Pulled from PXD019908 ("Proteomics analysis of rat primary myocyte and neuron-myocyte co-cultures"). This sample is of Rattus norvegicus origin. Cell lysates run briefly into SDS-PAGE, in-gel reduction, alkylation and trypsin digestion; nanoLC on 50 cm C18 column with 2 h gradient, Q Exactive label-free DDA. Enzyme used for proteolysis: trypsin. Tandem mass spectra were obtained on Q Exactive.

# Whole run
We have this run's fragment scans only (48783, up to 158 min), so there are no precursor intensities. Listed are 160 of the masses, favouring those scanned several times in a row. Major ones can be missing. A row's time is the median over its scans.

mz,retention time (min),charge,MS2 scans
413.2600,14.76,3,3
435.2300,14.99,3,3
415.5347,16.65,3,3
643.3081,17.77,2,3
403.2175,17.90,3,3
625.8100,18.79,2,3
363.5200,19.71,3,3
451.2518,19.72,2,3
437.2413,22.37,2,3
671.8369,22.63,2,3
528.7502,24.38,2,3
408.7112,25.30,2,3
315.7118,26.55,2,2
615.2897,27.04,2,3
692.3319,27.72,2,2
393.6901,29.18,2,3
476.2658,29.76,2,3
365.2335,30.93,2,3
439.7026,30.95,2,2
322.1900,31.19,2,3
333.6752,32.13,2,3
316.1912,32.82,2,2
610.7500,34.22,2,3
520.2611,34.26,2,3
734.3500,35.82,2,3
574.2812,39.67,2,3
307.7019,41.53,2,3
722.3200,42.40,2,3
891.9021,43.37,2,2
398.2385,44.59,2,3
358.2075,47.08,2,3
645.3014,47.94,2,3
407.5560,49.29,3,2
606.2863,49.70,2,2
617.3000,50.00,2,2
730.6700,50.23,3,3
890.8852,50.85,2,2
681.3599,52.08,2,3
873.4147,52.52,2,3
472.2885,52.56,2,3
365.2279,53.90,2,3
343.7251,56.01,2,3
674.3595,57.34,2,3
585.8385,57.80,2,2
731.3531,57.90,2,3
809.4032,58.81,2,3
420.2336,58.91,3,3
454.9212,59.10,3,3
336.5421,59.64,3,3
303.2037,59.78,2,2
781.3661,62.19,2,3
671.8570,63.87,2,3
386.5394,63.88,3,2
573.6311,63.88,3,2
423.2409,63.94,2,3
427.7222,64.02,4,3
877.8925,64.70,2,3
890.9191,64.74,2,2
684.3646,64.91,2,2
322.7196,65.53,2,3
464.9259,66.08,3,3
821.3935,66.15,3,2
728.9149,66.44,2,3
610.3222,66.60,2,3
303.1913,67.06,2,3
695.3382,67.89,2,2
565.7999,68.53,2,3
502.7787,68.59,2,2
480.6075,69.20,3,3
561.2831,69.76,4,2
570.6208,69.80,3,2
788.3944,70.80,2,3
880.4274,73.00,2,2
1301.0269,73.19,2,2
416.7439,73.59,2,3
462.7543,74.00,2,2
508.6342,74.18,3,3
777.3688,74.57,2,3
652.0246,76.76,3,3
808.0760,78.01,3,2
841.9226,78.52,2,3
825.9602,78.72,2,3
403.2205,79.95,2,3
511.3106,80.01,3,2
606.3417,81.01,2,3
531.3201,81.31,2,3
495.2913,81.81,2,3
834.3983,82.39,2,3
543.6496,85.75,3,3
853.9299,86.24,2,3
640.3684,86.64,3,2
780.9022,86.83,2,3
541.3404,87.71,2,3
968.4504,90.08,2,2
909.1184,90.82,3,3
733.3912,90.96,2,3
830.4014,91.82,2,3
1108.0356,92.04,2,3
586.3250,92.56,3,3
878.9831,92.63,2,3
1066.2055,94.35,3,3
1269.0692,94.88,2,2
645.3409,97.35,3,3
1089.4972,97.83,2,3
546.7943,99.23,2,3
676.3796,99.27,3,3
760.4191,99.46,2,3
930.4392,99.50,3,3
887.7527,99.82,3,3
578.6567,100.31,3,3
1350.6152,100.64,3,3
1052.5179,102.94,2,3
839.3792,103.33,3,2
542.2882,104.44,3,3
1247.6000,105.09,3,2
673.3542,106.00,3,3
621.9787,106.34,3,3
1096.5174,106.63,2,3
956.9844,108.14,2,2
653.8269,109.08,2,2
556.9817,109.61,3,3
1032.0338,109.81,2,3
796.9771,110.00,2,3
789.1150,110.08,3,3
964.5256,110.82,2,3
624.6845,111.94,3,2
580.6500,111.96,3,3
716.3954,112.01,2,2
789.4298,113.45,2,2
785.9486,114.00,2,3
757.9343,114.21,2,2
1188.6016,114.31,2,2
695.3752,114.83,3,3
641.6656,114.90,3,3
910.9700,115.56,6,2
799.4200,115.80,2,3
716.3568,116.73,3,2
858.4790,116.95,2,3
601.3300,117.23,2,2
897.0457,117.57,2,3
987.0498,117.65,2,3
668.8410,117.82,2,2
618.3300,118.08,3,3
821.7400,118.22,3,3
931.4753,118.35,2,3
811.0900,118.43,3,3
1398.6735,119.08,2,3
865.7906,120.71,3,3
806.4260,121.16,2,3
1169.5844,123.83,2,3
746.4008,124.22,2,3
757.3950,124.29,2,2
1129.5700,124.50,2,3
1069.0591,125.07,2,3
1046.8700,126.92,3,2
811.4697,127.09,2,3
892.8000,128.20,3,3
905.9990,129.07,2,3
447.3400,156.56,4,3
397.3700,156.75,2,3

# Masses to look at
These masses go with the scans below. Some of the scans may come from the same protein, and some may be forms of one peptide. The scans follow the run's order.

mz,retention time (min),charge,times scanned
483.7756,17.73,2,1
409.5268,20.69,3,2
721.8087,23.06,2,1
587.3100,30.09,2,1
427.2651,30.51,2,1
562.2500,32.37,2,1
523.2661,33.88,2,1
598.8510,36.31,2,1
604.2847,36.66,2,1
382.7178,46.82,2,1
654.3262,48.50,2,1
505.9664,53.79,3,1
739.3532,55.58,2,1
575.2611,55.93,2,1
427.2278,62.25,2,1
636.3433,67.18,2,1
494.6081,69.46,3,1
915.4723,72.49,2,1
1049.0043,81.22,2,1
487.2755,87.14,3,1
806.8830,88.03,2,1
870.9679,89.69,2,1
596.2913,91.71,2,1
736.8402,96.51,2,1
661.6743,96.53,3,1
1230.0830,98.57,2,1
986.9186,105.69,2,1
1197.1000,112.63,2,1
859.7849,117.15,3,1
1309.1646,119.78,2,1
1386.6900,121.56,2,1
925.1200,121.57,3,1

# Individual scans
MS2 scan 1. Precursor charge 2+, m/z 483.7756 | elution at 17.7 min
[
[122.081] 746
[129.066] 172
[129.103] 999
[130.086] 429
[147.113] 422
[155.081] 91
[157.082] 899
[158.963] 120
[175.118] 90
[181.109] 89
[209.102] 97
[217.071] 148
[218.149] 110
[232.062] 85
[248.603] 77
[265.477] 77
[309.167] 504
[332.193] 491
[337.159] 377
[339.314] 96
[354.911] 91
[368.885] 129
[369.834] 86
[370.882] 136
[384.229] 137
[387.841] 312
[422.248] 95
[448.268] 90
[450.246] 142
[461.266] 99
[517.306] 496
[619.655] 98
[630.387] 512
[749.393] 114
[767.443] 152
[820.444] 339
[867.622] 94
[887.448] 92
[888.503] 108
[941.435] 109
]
Peptide: AGAHLK[+57.0215]GGAK (prob. 75%) / something unlisted (prob. 25%)
From: Glyceraldehyde-3-phosphate dehydrogenase (Gapdh, P04797), if the peptide is right
Matched peaks:
- b2+, 129.07
- y1-H2O+, 129.10
- y1-NH3+, 130.09
- y1+, 147.11
- int AH-CO, 181.11
- int AH, 209.10
- y2+, 218.15
- a4+, 309.17
- y4+, 332.19
- b4+, 337.16
- y7++, 384.23
- a5+, 422.25
- y9++, 448.27
- b5+, 450.25
- y5+, 517.31
- y6+, 630.39
- b8+, 749.39
- y7+, 767.44
- b9+, 820.44

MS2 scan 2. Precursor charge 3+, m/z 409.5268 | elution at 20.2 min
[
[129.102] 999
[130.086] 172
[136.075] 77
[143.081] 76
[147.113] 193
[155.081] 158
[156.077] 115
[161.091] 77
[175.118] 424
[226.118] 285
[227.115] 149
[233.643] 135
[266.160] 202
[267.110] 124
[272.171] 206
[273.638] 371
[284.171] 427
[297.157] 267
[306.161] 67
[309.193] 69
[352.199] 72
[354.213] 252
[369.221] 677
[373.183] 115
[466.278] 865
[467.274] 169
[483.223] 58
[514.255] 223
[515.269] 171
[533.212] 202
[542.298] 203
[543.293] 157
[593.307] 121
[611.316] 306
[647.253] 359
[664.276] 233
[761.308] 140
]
Peptide: SREC[+57.0215]NNPPPR (prob. 99%)
From: Complement component C7 (C7, A0ABK0M8W6)
Matched peaks:
- y1+, 175.12
- b2-NH3+, 227.12
- y4++, 233.64
- b4++, 267.11
- y2+, 272.17
- y3-NH3+, 352.20
- y3+, 369.22
- b3+, 373.18
- y4+, 466.28
- y8-H2O++, 483.22
- b4+, 533.21
- b5+, 647.25
- b6+, 761.31

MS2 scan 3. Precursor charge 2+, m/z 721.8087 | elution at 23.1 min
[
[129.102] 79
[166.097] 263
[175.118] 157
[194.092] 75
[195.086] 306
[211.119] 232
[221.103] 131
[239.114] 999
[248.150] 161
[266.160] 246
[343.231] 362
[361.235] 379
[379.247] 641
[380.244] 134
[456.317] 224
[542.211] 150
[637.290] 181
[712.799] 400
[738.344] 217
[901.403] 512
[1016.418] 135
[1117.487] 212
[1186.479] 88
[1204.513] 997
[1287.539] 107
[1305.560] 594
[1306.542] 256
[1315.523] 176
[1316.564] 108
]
Peptide: HTSTDYTSSSSNR (prob. 99%)
From: Complement component C7 (C7, A0ABK0M8W6)
Matched peaks:
- y1+, 175.12
- a2+, 211.12
- b2-H2O+, 221.10
- b2+, 239.11
- b5+, 542.21
- y6+, 637.29
- prec-H2O++, 712.80
- y7+, 738.34
- y8+, 901.40
- y9+, 1016.42
- y10+, 1117.49
- y11-H2O+, 1186.48
- y11+, 1204.51
- y12-H2O+, 1287.54
- y12+, 1305.56

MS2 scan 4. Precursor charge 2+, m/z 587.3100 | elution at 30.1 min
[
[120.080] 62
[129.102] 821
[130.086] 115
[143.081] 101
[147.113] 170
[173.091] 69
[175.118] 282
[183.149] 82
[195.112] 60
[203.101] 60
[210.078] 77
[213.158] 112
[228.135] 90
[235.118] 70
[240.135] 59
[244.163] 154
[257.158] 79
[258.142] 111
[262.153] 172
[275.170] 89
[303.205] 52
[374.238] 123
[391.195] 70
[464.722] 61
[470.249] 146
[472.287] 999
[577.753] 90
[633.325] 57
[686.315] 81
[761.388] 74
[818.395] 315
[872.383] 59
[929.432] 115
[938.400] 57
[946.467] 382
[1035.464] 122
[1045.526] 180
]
Peptide: KVQGGALEESR (prob. 90%)
From: T-complex protein 1 subunit eta (Cct7, A0A8I6AR12)
Matched peaks:
- y1+, 175.12
- y2+, 262.15
- y3+, 391.20
- y9-H2O++, 464.72
- y5+, 633.33
- y7+, 761.39
- y8+, 818.40
- y9-NH3+, 929.43
- y9+, 946.47
- y10+, 1045.53

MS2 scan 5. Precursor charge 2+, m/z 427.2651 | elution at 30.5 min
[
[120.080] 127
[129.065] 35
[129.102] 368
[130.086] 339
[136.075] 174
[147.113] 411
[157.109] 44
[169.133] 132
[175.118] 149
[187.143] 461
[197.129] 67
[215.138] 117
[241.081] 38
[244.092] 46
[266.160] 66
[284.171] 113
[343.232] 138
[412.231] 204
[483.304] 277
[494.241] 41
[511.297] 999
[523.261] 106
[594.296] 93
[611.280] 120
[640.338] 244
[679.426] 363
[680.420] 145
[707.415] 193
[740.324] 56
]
Peptide: RPSAVPVK (prob. 85%) / something unlisted (prob. 15%)
From: Cytoskeleton-associated protein 5 (Ckap5, A0A8I6ALB1)
Matched peaks:
- y1-H2O+, 129.10
- y1-NH3+, 130.09
- y1+, 147.11
- int VP-CO, 169.13
- int VP, 197.13
- y3+, 343.23
- b4+, 412.23
- a5+, 483.30
- b5+, 511.30
- y7-H2O+, 679.43
- b7+, 707.42

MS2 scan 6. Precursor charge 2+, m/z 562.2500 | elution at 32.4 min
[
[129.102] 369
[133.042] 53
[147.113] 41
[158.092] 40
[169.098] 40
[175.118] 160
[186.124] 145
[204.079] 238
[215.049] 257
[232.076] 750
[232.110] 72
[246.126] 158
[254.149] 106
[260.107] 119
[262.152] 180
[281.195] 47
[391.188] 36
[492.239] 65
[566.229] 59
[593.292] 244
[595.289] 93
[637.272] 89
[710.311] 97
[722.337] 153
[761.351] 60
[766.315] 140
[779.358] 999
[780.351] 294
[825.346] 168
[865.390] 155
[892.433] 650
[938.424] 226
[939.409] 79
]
Peptide: AC[+57.0215]IGETTESR (prob. 90%)
From: Complement component C7 (C7, A0ABK0M8W6)
Matched peaks:
- C(cam) immonium, 133.04
- y1-NH3+, 158.09
- y1+, 175.12
- a2+, 204.08
- b2+, 232.08
- y2+, 262.15
- y3+, 391.19
- y4+, 492.24
- y5+, 593.29
- y6+, 722.34
- y7-H2O+, 761.35
- y7+, 779.36
- y8+, 892.43

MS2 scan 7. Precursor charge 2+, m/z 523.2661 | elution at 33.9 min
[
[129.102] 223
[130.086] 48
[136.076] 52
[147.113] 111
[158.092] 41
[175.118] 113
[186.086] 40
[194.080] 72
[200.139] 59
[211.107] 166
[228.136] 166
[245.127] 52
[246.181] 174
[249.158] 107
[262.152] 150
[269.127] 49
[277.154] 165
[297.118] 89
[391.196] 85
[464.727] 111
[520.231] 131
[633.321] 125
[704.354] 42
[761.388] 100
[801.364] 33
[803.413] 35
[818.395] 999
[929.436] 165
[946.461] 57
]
Compared with scan 4, this peptide measures about 128.09 Da lighter. Recurring here: scan 4's y1+, y2+, y3+, y5+, y7+, y8+ and y9+.
Peptide: VQGGALEESR (prob. 99%)
From: T-complex protein 1 subunit eta (Cct7, A0A8I6AR12)
Matched peaks:
- y1-NH3+, 158.09
- y1+, 175.12
- int QG, 186.09
- a2+, 200.14
- b2-NH3+, 211.11
- b2+, 228.14
- y2-NH3+, 245.13
- y2+, 262.15
- y3+, 391.20
- y9-H2O++, 464.73
- y4+, 520.23
- y5+, 633.32
- y6+, 704.35
- y7+, 761.39
- y8-NH3+, 801.36
- y8+, 818.40
- y9-NH3+, 929.44
- y9+, 946.46

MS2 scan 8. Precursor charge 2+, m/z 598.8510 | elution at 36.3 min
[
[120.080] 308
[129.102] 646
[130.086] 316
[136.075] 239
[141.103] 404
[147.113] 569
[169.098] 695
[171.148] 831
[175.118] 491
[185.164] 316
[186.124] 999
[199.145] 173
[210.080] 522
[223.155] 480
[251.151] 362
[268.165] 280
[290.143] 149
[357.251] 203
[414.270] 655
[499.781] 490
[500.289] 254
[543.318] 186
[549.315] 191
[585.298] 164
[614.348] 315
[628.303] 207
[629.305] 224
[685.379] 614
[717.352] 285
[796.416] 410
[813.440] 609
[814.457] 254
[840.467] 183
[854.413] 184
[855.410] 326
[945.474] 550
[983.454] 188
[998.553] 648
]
Peptide: VVK[+57.0215]QAAEGPLK (prob. 90%)
From: Glyceraldehyde-3-phosphate dehydrogenase (Gapdh, P04797)
Matched peaks:
- y1-H2O+, 129.10
- y1-NH3+, 130.09
- y1+, 147.11
- a2+, 171.15
- b2+, 199.15
- int GPL, 268.17
- y3+, 357.25
- y4+, 414.27
- y9++, 499.78
- y5+, 543.32
- y10++, 549.32
- y6+, 614.35
- y7+, 685.38
- y8-NH3+, 796.42
- y8+, 813.44
- b8+, 840.47
- y9+, 998.55

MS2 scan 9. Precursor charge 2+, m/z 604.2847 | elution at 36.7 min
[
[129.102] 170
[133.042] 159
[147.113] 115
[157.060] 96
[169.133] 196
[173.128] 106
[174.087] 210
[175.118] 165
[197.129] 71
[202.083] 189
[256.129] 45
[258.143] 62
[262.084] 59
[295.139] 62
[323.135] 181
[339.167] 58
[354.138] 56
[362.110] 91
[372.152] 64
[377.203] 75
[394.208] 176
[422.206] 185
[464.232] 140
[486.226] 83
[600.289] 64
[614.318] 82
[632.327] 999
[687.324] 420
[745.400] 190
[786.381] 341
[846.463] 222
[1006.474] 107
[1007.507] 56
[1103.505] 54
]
Peptide: NSC[+57.0215]TLPASTEK (prob. 99%)
From: Complement component C7 (C7, A0ABK0M8W6)
Matched peaks:
- y1-H2O+, 129.10
- C(cam) immonium, 133.04
- y1+, 147.11
- a2+, 174.09
- b2+, 202.08
- int PAS, 256.13
- y2-H2O+, 258.14
- int C[+57.0215]T, 262.08
- b3+, 362.11
- y3+, 377.20
- y4+, 464.23
- y6-H2O+, 614.32
- y6+, 632.33
- y7+, 745.40
- y8+, 846.46
- y9+, 1006.47

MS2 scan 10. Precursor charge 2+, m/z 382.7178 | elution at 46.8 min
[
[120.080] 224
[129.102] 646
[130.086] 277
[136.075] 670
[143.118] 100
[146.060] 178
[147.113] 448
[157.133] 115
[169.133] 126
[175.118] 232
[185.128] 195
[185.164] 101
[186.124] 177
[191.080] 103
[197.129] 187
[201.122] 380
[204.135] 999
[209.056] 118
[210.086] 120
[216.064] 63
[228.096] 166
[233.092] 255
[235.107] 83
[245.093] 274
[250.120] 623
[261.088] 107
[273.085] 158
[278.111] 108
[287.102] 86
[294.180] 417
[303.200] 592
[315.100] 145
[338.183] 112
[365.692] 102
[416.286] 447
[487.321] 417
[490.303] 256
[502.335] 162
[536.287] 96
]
Peptide: NYALVGK (prob. 99%)
From: Complement component C7 (C7, A0ABK0M8W6)
Matched peaks:
- y1-H2O+, 129.10
- y1-NH3+, 130.09
- Y immonium, 136.08
- y1+, 147.11
- int AL-CO, 157.13
- int AL, 185.13
- y2-H2O+, 186.12
- y2+, 204.14
- int YA, 235.11
- a2+, 250.12
- b2-NH3+, 261.09
- b2+, 278.11
- y3+, 303.20
- y4+, 416.29
- y5+, 487.32

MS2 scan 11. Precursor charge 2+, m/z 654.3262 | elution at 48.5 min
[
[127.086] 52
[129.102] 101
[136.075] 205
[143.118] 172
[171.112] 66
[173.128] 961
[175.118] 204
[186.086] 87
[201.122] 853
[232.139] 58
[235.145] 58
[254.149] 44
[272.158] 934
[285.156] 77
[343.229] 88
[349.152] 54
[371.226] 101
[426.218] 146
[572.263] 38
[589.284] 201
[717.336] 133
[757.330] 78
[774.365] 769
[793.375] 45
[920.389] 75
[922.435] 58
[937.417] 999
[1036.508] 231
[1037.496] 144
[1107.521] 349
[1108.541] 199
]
Peptide: SIAVYGQYGGHR (prob. 99%)
From: Complement component C7 (C7, A0ABK0M8W6)
Matched peaks:
- Y immonium, 136.08
- int AV-CO, 143.12
- int AV, 171.11
- a2+, 173.13
- y1+, 175.12
- int GQ, 186.09
- b2+, 201.12
- b3-H2O+, 254.15
- b3+, 272.16
- a4+, 343.23
- b4+, 371.23
- y4+, 426.22
- y5-NH3+, 572.26
- y5+, 589.28
- y6+, 717.34
- y7-NH3+, 757.33
- y7+, 774.37
- y8-NH3+, 920.39
- b9-NH3+, 922.44
- y8+, 937.42
- y10+, 1107.52

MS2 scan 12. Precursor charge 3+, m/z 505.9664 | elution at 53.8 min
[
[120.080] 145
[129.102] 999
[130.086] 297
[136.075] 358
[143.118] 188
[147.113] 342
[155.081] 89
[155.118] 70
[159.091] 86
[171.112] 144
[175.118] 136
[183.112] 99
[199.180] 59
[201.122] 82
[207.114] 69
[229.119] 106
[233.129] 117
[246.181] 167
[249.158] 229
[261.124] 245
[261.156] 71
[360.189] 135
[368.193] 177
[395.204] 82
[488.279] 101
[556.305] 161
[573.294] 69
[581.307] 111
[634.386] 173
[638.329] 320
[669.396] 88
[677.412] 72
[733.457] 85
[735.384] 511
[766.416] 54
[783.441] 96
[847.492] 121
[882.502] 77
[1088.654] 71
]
Peptide: KAVEAGLNVKPYVK (prob. 99%)
From: Cytoplasmic aconitate hydratase (Aco1, Q63270)
Matched peaks:
- y1-H2O+, 129.10
- y1-NH3+, 130.09
- Y immonium, 136.08
- y1+, 147.11
- b2-NH3+, 183.11
- y2+, 246.18
- int PYV, 360.19
- b6+, 556.31
- y5+, 634.39
- b7+, 669.40
- y6+, 733.46
- b8-NH3+, 766.42
- b8+, 783.44
- y7+, 847.49
- b9+, 882.50
- y10+, 1088.65

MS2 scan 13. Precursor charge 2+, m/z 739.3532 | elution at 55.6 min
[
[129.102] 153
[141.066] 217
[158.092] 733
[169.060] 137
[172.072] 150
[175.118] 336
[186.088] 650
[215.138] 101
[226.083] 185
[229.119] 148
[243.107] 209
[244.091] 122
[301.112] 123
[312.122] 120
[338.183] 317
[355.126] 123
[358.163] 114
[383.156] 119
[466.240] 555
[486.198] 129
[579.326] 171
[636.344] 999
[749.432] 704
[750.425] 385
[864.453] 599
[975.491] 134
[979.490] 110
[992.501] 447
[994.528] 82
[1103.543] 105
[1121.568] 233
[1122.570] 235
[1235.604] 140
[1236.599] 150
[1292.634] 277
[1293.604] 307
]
Peptide: NAGNEQDLGIQYR (prob. 99%)
From: Catenin alpha-1 (Ctnna1, Q5U302)
Matched peaks:
- a2+, 158.09
- b2-NH3+, 169.06
- int GN, 172.07
- y1+, 175.12
- b2+, 186.09
- b3-NH3+, 226.08
- int DL, 229.12
- b3+, 243.11
- int NE, 244.09
- int GNE, 301.11
- y2+, 338.18
- y3+, 466.24
- b5+, 486.20
- y4+, 579.33
- y5+, 636.34
- y6+, 749.43
- y7+, 864.45
- y8-NH3+, 975.49
- y8+, 992.50
- y9-H2O+, 1103.54
- y9+, 1121.57
- y9+ isotope, 1122.57
- y10+, 1235.60
- y10+ isotope, 1236.60
- y11+, 1292.63

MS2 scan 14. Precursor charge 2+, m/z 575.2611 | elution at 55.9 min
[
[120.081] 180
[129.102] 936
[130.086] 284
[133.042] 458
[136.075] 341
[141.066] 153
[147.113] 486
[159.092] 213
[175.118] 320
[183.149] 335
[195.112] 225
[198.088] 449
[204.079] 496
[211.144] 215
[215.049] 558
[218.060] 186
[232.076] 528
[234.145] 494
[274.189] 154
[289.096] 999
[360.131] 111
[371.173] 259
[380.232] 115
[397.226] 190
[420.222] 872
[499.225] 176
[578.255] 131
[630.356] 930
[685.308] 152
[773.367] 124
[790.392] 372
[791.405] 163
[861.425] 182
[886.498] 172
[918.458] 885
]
Peptide: AC[+57.0215]GAC[+57.0215]PIWSK (prob. 99%)
From: Complement component C7 (C7, A0ABK0M8W6)
Matched peaks:
- y1-H2O+, 129.10
- y1-NH3+, 130.09
- C(cam) immonium, 133.04
- y1+, 147.11
- W immonium, 159.09
- int PI-CO, 183.15
- a2+, 204.08
- int PI, 211.14
- int C[+57.0215]G, 218.06
- b2+, 232.08
- y2+, 234.15
- b3+, 289.10
- b4+, 360.13
- int C[+57.0215]PI, 371.17
- int PIW, 397.23
- y3+, 420.22
- y5+, 630.36
- y6-NH3+, 773.37
- y6+, 790.39
- y7+, 861.43
- y8+, 918.46

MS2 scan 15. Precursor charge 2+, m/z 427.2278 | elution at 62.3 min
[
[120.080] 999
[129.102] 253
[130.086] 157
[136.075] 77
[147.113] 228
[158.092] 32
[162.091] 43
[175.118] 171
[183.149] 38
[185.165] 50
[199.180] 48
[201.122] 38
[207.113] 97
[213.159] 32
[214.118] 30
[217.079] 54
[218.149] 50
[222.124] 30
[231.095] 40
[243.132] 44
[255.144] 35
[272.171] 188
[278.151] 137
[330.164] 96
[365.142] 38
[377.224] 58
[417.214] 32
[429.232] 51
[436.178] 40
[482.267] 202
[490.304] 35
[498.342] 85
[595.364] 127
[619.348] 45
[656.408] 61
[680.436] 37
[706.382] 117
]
Peptide: FSELVMK (prob. 99%)
From: Cytoskeleton-associated protein 5 (Ckap5, A0A8I6ALB1)
Matched peaks:
- F immonium, 120.08
- y1-H2O+, 129.10
- y1-NH3+, 130.09
- y1+, 147.11
- int LV-CO, 185.17
- a2+, 207.11
- int LV, 213.16
- int EL, 243.13
- y2+, 278.15
- int SEL, 330.16
- y3+, 377.22
- int SELV, 429.23
- y4+, 490.30
- y5+, 619.35
- y6+, 706.38

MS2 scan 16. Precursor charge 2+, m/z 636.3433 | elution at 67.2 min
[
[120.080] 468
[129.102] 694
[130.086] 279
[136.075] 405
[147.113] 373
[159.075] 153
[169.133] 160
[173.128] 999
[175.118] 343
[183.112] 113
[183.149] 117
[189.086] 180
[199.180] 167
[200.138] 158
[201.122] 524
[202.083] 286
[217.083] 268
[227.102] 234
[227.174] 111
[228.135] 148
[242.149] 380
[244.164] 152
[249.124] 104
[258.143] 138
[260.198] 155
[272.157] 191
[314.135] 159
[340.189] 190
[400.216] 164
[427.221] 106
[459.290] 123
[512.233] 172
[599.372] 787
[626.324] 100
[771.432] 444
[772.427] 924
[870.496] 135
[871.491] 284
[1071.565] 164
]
Peptide: SLSNVGDPEIIK (prob. 99%)
From: Nardilysin (Nrdc, P47245)
Matched peaks:
- y1-H2O+, 129.10
- y1-NH3+, 130.09
- y1+, 147.11
- a2+, 173.13
- b2-H2O+, 183.11
- b2+, 201.12
- y2+, 260.20
- int PEI, 340.19
- y5+, 599.37
- y7+, 771.43
- y8+, 870.50
- y10+, 1071.57

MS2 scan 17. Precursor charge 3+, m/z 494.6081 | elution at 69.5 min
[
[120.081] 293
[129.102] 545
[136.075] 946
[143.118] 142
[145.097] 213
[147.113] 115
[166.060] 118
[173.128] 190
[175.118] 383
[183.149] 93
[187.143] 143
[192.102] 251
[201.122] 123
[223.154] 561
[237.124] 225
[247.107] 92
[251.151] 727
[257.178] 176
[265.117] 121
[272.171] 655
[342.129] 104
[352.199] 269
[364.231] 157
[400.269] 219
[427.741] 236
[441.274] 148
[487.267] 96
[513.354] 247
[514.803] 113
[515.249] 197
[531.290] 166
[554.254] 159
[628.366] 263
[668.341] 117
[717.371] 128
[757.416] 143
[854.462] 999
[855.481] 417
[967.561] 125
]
Peptide: YTIHIPEDLKPR (prob. 99%)
From: a variant or close relative of Cytoplasmic aconitate hydratase (Aco1, Q63270)
Matched peaks:
- Y immonium, 136.08
- y1+, 175.12
- int IH-CO, 223.15
- a2+, 237.12
- b2-H2O+, 247.11
- int IH, 251.15
- y4++, 257.18
- b2+, 265.12
- y2+, 272.17
- int PED, 342.13
- int TIH, 352.20
- int IHI, 364.23
- y3+, 400.27
- y7++, 427.74
- y4+, 513.35
- y5+, 628.37
- y6+, 757.42
- y7+, 854.46
- y8+, 967.56

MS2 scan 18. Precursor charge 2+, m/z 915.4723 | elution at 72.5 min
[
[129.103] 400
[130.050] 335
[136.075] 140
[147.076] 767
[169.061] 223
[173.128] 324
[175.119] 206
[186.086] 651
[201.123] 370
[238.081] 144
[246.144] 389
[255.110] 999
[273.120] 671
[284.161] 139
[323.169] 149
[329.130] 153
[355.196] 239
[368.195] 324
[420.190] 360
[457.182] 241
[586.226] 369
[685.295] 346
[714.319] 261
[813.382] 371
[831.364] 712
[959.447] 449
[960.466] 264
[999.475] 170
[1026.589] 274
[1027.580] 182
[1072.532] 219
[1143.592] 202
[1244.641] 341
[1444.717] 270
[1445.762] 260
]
Peptide: GQSISITAIKPC[+57.0215]AQEVQ (prob. 99%)
From: Complement component C7 (C7, A0ABK0M8W6)
Matched peaks:
- y1-NH3+, 130.05
- y1+, 147.08
- b2-NH3+, 169.06
- int SI-CO, 173.13
- b2+, 186.09
- int SI, 201.12
- y2+, 246.14
- b3-H2O+, 255.11
- b3+, 273.12
- b4-H2O+, 368.20
- int PC[+57.0215]AQ, 457.18
- int PC[+57.0215]AQE, 586.23
- int PC[+57.0215]AQEV, 685.30
- y7+, 831.36
- y8+, 959.45
- y9+, 1072.53
- y10+, 1143.59
- y11+, 1244.64

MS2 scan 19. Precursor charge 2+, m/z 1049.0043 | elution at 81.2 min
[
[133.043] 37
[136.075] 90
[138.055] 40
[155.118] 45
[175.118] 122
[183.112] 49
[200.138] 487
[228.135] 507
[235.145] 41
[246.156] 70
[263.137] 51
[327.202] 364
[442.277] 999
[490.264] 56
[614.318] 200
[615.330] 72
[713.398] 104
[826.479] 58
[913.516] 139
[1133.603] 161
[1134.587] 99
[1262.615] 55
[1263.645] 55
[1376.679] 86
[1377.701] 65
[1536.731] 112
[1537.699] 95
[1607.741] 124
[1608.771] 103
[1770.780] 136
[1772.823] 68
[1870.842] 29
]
Peptide: NIVYAC[+57.0215]NEGYSLVGDPVAR (prob. 99%)
From: Complement component C7 (C7, A0ABK0M8W6)
Matched peaks:
- C(cam) immonium, 133.04
- Y immonium, 136.08
- y1+, 175.12
- a2+, 200.14
- b2+, 228.14
- int VY-CO, 235.15
- y2+, 246.16
- int VY, 263.14
- b3+, 327.20
- y4+, 442.28
- b4+, 490.26
- y6+, 614.32
- y7+, 713.40
- y8+, 826.48
- y9+, 913.52
- y11+, 1133.60
- y12+, 1262.62
- y13+, 1376.68
- y14+, 1536.73
- y15+, 1607.74
- y16+, 1770.78

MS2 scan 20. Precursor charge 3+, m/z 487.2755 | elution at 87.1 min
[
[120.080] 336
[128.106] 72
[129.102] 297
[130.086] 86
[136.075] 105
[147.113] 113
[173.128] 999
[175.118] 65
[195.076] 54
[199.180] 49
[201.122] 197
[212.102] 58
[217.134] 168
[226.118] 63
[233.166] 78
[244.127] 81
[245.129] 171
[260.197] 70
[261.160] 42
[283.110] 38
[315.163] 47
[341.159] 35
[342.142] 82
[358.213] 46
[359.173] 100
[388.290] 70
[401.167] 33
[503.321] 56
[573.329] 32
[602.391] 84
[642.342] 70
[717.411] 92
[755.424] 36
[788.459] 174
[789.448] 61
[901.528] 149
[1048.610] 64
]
Peptide: TVNPFLADVDKLK (prob. 99%)
From: Cytoskeleton-associated protein 5 (Ckap5, A0A8I6ALB1)
Matched peaks:
- F immonium, 120.08
- y1-H2O+, 129.10
- y1-NH3+, 130.09
- y1+, 147.11
- a2+, 173.13
- b2+, 201.12
- int NP, 212.10
- int PF-CO, 217.13
- int FL-CO, 233.17
- int DK, 244.13
- int PF, 245.13
- y2+, 260.20
- int FL, 261.16
- b3+, 315.16
- int PFL, 358.21
- int NPF, 359.17
- y3+, 388.29
- int ADVD, 401.17
- y4+, 503.32
- y10++, 573.33
- y5+, 602.39
- y6+, 717.41
- y7+, 788.46
- y8+, 901.53
- y9+, 1048.61

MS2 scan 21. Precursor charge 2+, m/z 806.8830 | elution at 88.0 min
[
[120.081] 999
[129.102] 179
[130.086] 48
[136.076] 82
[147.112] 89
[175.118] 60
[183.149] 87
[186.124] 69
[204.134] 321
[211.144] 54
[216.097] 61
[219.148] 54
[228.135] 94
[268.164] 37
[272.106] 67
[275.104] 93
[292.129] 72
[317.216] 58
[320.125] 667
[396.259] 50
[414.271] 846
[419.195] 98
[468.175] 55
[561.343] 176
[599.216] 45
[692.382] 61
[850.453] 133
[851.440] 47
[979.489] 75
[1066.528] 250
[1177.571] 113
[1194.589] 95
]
Peptide: DGFVQSEGTMFPIGK (prob. 99%)
From: Complement component C7 (C7, A0ABK0M8W6)
Matched peaks:
- F immonium, 120.08
- y1-H2O+, 129.10
- y1-NH3+, 130.09
- y1+, 147.11
- int PI-CO, 183.15
- y2-H2O+, 186.12
- y2+, 204.13
- int PI, 211.14
- int QS, 216.10
- int VQ, 228.14
- int PIG, 268.16
- a3+, 292.13
- y3+, 317.22
- b3+, 320.13
- y4-H2O+, 396.26
- y4+, 414.27
- b4+, 419.20
- y5+, 561.34
- y6+, 692.38
- y8+, 850.45
- y9+, 979.49
- y10+, 1066.53
- y11-NH3+, 1177.57
- y11+, 1194.59

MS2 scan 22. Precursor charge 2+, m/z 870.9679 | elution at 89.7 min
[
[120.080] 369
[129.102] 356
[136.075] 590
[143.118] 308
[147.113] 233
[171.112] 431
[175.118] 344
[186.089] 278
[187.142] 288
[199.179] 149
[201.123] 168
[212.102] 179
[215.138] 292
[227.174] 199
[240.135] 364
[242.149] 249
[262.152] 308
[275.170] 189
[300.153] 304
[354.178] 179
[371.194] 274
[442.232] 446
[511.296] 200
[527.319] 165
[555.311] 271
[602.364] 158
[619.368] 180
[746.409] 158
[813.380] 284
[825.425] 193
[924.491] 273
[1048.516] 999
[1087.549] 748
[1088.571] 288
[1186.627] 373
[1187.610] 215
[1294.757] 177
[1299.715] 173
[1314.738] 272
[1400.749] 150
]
Peptide: GLEAALVYVENAHVAGK (prob. 99%)
From: Cytoskeleton-associated protein 5 (Ckap5, A0A8I6ALB1)
Matched peaks:
- y1-H2O+, 129.10
- Y immonium, 136.08
- a2+, 143.12
- y1+, 147.11
- b2+, 171.11
- int NA, 186.09
- y3+, 275.17
- b3+, 300.15
- b4+, 371.19
- b5+, 442.23
- y5+, 511.30
- a6+, 527.32
- b6+, 555.31
- y8+, 825.43
- y9+, 924.49
- y10+, 1087.55
- y11+, 1186.63
- y12+, 1299.72

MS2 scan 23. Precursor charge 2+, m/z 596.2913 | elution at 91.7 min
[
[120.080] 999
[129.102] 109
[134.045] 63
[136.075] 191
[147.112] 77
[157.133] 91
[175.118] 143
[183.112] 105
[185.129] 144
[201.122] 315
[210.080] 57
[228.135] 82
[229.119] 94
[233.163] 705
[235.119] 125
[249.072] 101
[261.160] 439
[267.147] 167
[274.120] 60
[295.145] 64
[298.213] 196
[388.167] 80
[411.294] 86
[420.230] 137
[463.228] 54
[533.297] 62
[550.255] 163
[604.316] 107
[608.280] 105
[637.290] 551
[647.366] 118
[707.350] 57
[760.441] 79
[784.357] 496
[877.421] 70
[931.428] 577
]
Peptide: FLFFSSSSNR (prob. 99%)
From: Complement component C7 (C7, A0ABK0M8W6)
Matched peaks:
- F immonium, 120.08
- y1+, 175.12
- a2+, 233.16
- b2+, 261.16
- int FF-CO, 267.15
- int FF, 295.15
- y4+, 463.23
- y5+, 550.26
- y6+, 637.29
- y7+, 784.36
- y8+, 931.43

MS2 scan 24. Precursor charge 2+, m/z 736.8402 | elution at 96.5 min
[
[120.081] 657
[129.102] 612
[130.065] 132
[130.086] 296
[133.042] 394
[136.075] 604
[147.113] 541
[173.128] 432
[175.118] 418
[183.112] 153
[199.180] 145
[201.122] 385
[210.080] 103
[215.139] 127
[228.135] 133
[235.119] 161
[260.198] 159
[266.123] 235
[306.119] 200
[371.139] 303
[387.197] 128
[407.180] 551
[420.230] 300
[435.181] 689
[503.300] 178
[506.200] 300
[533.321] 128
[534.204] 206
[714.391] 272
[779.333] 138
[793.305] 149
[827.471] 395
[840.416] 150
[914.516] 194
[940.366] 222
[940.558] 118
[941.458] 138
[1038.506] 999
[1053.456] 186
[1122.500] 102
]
Peptide: [-17.0265]-QWHPTC[+57.0215]FLC[+57.0215]IK (prob. 99%)
From: LIM and cysteine-rich domains protein 1 (Lmcd1, Q6AYF2)
Matched peaks:
- F immonium, 120.08
- y1-H2O+, 129.10
- y1-NH3+, 130.09
- C(cam) immonium, 133.04
- y1+, 147.11
- int HP, 235.12
- y2+, 260.20
- a3+, 407.18
- y3+, 420.23
- b3+, 435.18
- y4+, 533.32
- b6+, 793.31
- y6+, 840.42
- b7+, 940.37
- y7+, 941.46
- y8+, 1038.51
- b8+, 1053.46

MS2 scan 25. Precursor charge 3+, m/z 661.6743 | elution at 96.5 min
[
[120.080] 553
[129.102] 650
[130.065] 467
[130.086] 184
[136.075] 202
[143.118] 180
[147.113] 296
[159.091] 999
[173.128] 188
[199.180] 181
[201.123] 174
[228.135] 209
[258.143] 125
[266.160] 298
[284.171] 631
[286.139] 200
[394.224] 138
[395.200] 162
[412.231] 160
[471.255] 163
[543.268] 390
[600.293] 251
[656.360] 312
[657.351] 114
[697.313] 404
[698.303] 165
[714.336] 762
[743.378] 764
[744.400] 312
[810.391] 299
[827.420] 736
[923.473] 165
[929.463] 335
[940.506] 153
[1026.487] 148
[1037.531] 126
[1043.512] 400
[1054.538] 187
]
Peptide: KNDIENILNWSIMQHK (prob. 99%)
From: Cytoplasmic aconitate hydratase (Aco1, Q63270)
Matched peaks:
- y1-H2O+, 129.10
- y1-NH3+, 130.09
- y1+, 147.11
- W immonium, 159.09
- int SI-CO, 173.13
- int SI, 201.12
- int NI, 228.14
- y2-H2O+, 266.16
- y2+, 284.17
- y3-NH3+, 395.20
- y3+, 412.23
- b4+, 471.26
- y4+, 543.27
- b5+, 600.29
- y5+, 656.36
- b6-NH3+, 697.31
- b6+, 714.34
- y6+, 743.38
- b7-NH3+, 810.39
- b7+, 827.42
- b8-NH3+, 923.47
- y7+, 929.46
- b8+, 940.51
- y8-NH3+, 1026.49
- b9-NH3+, 1037.53
- y8+, 1043.51
- b9+, 1054.54

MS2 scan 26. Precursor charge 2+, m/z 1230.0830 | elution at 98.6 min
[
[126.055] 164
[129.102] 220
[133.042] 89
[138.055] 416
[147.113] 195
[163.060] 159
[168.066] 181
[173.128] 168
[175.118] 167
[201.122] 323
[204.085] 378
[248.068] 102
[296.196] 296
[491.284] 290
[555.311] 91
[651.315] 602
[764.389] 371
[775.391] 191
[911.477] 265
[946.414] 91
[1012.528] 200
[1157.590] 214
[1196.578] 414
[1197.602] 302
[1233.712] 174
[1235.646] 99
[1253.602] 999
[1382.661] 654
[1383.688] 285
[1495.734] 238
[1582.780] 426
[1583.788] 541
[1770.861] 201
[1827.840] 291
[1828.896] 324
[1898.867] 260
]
Peptide: VTLSC[+57.0215]AGGMSLEGPSTFLC[+57.0215]GSSLK (prob. 99%)
From: Complement component C7 (C7, A0ABK0M8W6)
Matched peaks:
- y1-H2O+, 129.10
- C(cam) immonium, 133.04
- y1+, 147.11
- a2+, 173.13
- b2+, 201.12
- int SC[+57.0215], 248.07
- b3-H2O+, 296.20
- y5+, 491.28
- y6+, 651.32
- y7+, 764.39
- y8+, 911.48
- b10-H2O+, 946.41
- y9+, 1012.53
- y11+, 1196.58
- y12+, 1253.60
- y13+, 1382.66
- y14+, 1495.73
- y15+, 1582.78
- y15+ isotope, 1583.79
- y17+, 1770.86
- y18+, 1827.84
- y19+, 1898.87

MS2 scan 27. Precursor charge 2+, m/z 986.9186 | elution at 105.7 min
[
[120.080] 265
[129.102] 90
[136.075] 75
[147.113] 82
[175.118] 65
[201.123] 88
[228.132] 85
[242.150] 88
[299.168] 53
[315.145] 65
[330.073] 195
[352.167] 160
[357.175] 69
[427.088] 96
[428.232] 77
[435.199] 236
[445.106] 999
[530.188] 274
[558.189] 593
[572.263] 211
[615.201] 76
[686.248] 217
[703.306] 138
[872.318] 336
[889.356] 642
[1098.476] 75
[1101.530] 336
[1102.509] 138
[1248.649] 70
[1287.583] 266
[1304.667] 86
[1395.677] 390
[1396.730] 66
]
Peptide: C[+39.9949]GEDLQWLVGEMHC[+57.0215]QK (prob. 70%) / something unlisted (prob. 30%)
From: Complement component C7 (C7, A0ABK0M8W6), if the peptide is right
Matched peaks:
- y1-H2O+, 129.10
- y1+, 147.11
- int LQ, 242.15
- int QW, 315.15
- b3+, 330.07
- int DLQ, 357.18
- b4-H2O+, 427.09
- int LQW, 428.23
- y3+, 435.20
- b4+, 445.11
- b5+, 558.19
- y4+, 572.26
- b6+, 686.25
- y5+, 703.31
- b7+, 872.32
- y7+, 889.36
- y9+, 1101.53
- y10+, 1287.58

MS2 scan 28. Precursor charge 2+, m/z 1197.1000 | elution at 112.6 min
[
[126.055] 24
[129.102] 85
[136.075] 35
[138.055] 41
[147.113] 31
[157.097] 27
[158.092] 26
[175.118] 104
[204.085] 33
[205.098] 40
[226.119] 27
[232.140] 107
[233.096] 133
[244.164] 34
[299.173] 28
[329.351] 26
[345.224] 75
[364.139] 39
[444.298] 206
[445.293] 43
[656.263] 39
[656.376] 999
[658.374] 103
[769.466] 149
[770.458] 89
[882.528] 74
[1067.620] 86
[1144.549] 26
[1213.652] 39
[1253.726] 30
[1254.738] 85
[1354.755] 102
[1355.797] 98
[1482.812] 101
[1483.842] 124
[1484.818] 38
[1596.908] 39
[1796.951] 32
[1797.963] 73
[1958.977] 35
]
Peptide: TMMAC[+57.0215]GGSIQTSVNALIPDVLGR picked at isotope +2 (prob. 90%) / TMMAC[+57.0215]GGSIQ[+0.9840]TSVNALIPDVLGR picked at isotope +1 (prob. 5%)
From: T-complex protein 1 subunit eta (Cct7, A0A8I6AR12)
Matched peaks, taking the likeliest candidate:
- y1-NH3+, 158.09
- y1+, 175.12
- a2+, 205.10
- y2+, 232.14
- b2+, 233.10
- int NAL, 299.17
- y3+, 345.22
- b3+, 364.14
- y4+, 444.30
- y6+, 656.38
- y7+, 769.47
- y8+, 882.53
- y10+, 1067.62
- y12+, 1253.73
- y12+ isotope, 1254.74
- y13+, 1354.76
- y14+, 1482.81
- y18+, 1796.95
- y18+ isotope, 1797.96

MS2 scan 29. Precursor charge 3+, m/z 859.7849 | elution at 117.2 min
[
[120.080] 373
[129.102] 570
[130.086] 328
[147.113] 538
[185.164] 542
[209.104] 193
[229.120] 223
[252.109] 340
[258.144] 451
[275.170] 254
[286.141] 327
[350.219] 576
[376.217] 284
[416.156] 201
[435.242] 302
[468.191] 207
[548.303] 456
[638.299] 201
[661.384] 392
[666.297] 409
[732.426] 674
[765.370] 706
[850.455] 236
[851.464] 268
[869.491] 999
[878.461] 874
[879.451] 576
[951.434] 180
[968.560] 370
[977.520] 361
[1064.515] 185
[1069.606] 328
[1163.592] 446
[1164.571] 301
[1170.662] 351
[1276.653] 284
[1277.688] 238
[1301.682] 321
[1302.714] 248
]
Peptide: VIHD[-18.0106]NFGIVEGLMTTVHAITATQK (prob. 85%) / something unlisted (prob. 15%)
From: Glyceraldehyde-3-phosphate dehydrogenase (Gapdh, P04797)
Matched peaks:
- F immonium, 120.08
- y1-H2O+, 129.10
- y1-NH3+, 130.09
- y1+, 147.11
- a2+, 185.16
- int HA, 209.10
- int VE, 229.12
- y2-NH3+, 258.14
- y2+, 275.17
- int VEG, 286.14
- b3+, 350.22
- y3+, 376.22
- int D[-18.0106]NFG, 416.16
- y8++, 435.24
- y5+, 548.30
- y6+, 661.38
- y7+, 732.43
- b7+, 765.37
- y16++, 850.46
- y8-H2O+, 851.46
- y8+, 869.49
- b8+, 878.46
- y9+, 968.56
- b9+, 977.52
- y10+, 1069.61
- b11+, 1163.59
- y11+, 1170.66
- b12+, 1276.65
- y12+, 1301.68

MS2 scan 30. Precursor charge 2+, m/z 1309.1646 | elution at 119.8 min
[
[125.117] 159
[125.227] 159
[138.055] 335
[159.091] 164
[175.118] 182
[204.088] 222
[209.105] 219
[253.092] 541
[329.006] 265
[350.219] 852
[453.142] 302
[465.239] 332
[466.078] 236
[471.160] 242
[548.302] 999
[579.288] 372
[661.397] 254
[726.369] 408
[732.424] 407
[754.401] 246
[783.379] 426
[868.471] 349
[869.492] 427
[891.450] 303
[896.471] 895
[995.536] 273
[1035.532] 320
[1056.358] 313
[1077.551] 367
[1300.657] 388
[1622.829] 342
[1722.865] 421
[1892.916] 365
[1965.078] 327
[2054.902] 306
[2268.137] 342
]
Peptide: VIHDNFGIVEGLMTTVHAITATQK + a sodium ion in place of a proton (+21.982 Da) (site open) (prob. 40%) / something unlisted (prob. 60%)
From: Glyceraldehyde-3-phosphate dehydrogenase (Gapdh, P04797), if the peptide is right
Matched peaks:
- int HA, 209.11
- int HD, 253.09
- b3+, 350.22
- b4+, 465.24
- y5+, 548.30
- b5+, 579.29
- y6+, 661.40
- b6+, 726.37
- y7+, 732.42
- b7+, 783.38
- a8+, 868.47
- y8+, 869.49
- b8+, 896.47
- b9+, 995.54
- b19++, 1035.53
- b20-NH3++, 1077.55
- prec-NH3++, 1300.66
- y15+, 1622.83
- y21+, 2268.14

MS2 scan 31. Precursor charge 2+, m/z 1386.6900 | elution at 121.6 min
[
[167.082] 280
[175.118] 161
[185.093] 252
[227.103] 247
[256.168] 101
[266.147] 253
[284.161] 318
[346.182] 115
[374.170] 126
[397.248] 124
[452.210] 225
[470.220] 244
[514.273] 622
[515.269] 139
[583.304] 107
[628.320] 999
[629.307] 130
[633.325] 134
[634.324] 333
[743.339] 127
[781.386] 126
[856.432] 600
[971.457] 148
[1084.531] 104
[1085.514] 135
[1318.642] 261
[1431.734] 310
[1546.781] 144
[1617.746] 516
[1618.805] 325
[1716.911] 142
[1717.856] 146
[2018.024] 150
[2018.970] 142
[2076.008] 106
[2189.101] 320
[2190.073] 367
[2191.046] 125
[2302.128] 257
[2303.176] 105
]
Peptide: GEPSVIGGGPGFVADLSFLDLDNPAGNR picked at isotope +1 (prob. 90%)
From: Complement component C7 (C7, A0ABK0M8W6)
Matched peaks:
- int PS-H2O, 167.08
- y1+, 175.12
- int PS, 185.09
- int EP, 227.10
- int PSV-H2O, 266.15
- int PSV, 284.16
- y3+, 346.18
- b5-H2O+, 452.21
- b5+, 470.22
- y5+, 514.27
- b6+, 583.30
- y6+, 628.32
- y7+, 743.34
- y8+, 856.43
- y9+, 971.46
- y10+, 1084.53
- y12+, 1318.64
- y13+, 1431.73
- y19+, 2018.02
- y22+, 2189.10
- y23+, 2302.13

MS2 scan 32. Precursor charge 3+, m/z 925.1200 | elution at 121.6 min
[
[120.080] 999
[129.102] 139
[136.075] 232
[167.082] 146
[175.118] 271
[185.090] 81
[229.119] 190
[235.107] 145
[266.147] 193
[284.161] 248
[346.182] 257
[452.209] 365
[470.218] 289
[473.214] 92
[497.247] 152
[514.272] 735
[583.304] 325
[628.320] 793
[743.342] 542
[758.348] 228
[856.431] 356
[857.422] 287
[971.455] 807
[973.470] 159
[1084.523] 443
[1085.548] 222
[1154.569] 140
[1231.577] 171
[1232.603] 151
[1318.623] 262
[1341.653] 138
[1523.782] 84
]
Peptide: GEPSVIGGGPGFVADLSFLDLDNPAGNR picked at isotope +2 (prob. 90%)
From: Complement component C7 (C7, A0ABK0M8W6)
Matched peaks:
- F immonium, 120.08
- int PS-H2O, 167.08
- y1+, 175.12
- int PS, 185.09
- int DL, 229.12
- int SF, 235.11
- int PSV-H2O, 266.15
- int PSV, 284.16
- y3+, 346.18
- b5-H2O+, 452.21
- b5+, 470.22
- y5-NH3+, 497.25
- y5+, 514.27
- b6+, 583.30
- y6+, 628.32
- y7+, 743.34
- y8+, 856.43
- y9+, 971.46
- y10+, 1084.52
- b13+, 1154.57
- y11+, 1231.58
- y12+, 1318.62

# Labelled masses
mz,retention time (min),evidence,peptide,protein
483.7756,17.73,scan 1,AGAHLK[+57.0215]GGAK (uncertain),"Gapdh, if the peptide is right"
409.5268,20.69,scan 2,SREC[+57.0215]NNPPPR,Complement component C7 (A0ABK0M8W6)
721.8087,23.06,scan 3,HTSTDYTSSSSNR,Complement component C7 (A0ABK0M8W6)
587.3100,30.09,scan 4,KVQGGALEESR,Cct7
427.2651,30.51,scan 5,RPSAVPVK,Ckap5
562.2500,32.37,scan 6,AC[+57.0215]IGETTESR,Complement component C7 (A0ABK0M8W6)
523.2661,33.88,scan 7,VQGGALEESR,Cct7
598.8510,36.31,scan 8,VVK[+57.0215]QAAEGPLK,Gapdh
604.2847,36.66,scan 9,NSC[+57.0215]TLPASTEK,Complement component C7 (A0ABK0M8W6)
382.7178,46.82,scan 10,NYALVGK,Complement component C7 (A0ABK0M8W6)
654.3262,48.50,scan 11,SIAVYGQYGGHR,Complement component C7 (A0ABK0M8W6)
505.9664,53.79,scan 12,KAVEAGLNVKPYVK,Aco1
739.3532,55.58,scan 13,NAGNEQDLGIQYR,Ctnna1
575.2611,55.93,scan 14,AC[+57.0215]GAC[+57.0215]PIWSK,Complement component C7 (A0ABK0M8W6)
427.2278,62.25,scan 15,FSELVMK,Ckap5
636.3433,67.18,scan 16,SLSNVGDPEIIK,Nrdc
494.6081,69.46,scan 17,YTIHIPEDLKPR,a variant or close relative of Aco1
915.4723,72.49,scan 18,GQSISITAIKPC[+57.0215]AQEVQ,Complement component C7 (A0ABK0M8W6)
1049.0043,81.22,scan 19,NIVYAC[+57.0215]NEGYSLVGDPVAR,Complement component C7 (A0ABK0M8W6)
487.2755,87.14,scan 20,TVNPFLADVDKLK,Ckap5
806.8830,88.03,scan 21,DGFVQSEGTMFPIGK,Complement component C7 (A0ABK0M8W6)
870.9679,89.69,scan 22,GLEAALVYVENAHVAGK,Ckap5
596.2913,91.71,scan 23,FLFFSSSSNR,Complement component C7 (A0ABK0M8W6)
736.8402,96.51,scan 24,[-17.0265]-QWHPTC[+57.0215]FLC[+57.0215]IK,Lmcd1
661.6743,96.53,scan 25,KNDIENILNWSIMQHK,Aco1
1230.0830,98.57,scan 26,VTLSC[+57.0215]AGGMSLEGPSTFLC[+57.0215]GSSLK,Complement component C7 (A0ABK0M8W6)
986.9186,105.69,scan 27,C[+39.9949]GEDLQWLVGEMHC[+57.0215]QK (uncertain),"Complement component C7 (A0ABK0M8W6), if the peptide is right"
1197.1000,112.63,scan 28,TMMAC[+57.0215]GGSIQTSVNALIPDVLGR picked at isotope +2,Cct7
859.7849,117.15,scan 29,VIHD[-18.0106]NFGIVEGLMTTVHAITATQK,Gapdh
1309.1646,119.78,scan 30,"VIHDNFGIVEGLMTTVHAITATQK plus a sodium ion in place of a proton (+21.982 Da), site not determined (only a guess)","Gapdh, if the peptide is right"
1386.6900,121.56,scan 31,GEPSVIGGGPGFVADLSFLDLDNPAGNR picked at isotope +1,Complement component C7 (A0ABK0M8W6)
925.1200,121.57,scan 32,GEPSVIGGGPGFVADLSFLDLDNPAGNR picked at isotope +2,Complement component C7 (A0ABK0M8W6)

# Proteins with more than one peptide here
- Scans 2, 3, 6, 9, 10, 11, 14, 18, 19, 21, 23, 26, 31 and 32: 13 peptides of Complement component C7 (C7, A0ABK0M8W6). These scans cover residues 30-41, 189-211, 353-380, 500-509, 514-523, 559-592, 635-658, 735-762 and 808-824 of its 824 residues. Scan 27 may belong here too.
- Scans 4, 7 and 28: 3 peptides of T-complex protein 1 subunit eta (Cct7, A0A8I6AR12). These scans cover residues 199-209 and 322-344 of its 544 residues.
- Scans 5, 15, 20 and 22: 4 peptides of Cytoskeleton-associated protein 5 (Ckap5, A0A8I6ALB1). These scans cover residues 68-84, 474-486, 1426-1433 and 1713-1719 of its 2040 residues.
- Scans 8 and 29: 2 peptides of Glyceraldehyde-3-phosphate dehydrogenase (Gapdh, P04797). These scans cover residues 161-184 and 259-269 of its 333 residues. Scans 1 and 30 may belong here too.
- Scans 12, 17 and 25: 3 peptides of Cytoplasmic aconitate hydratase (Aco1, Q63270) or of its close relatives.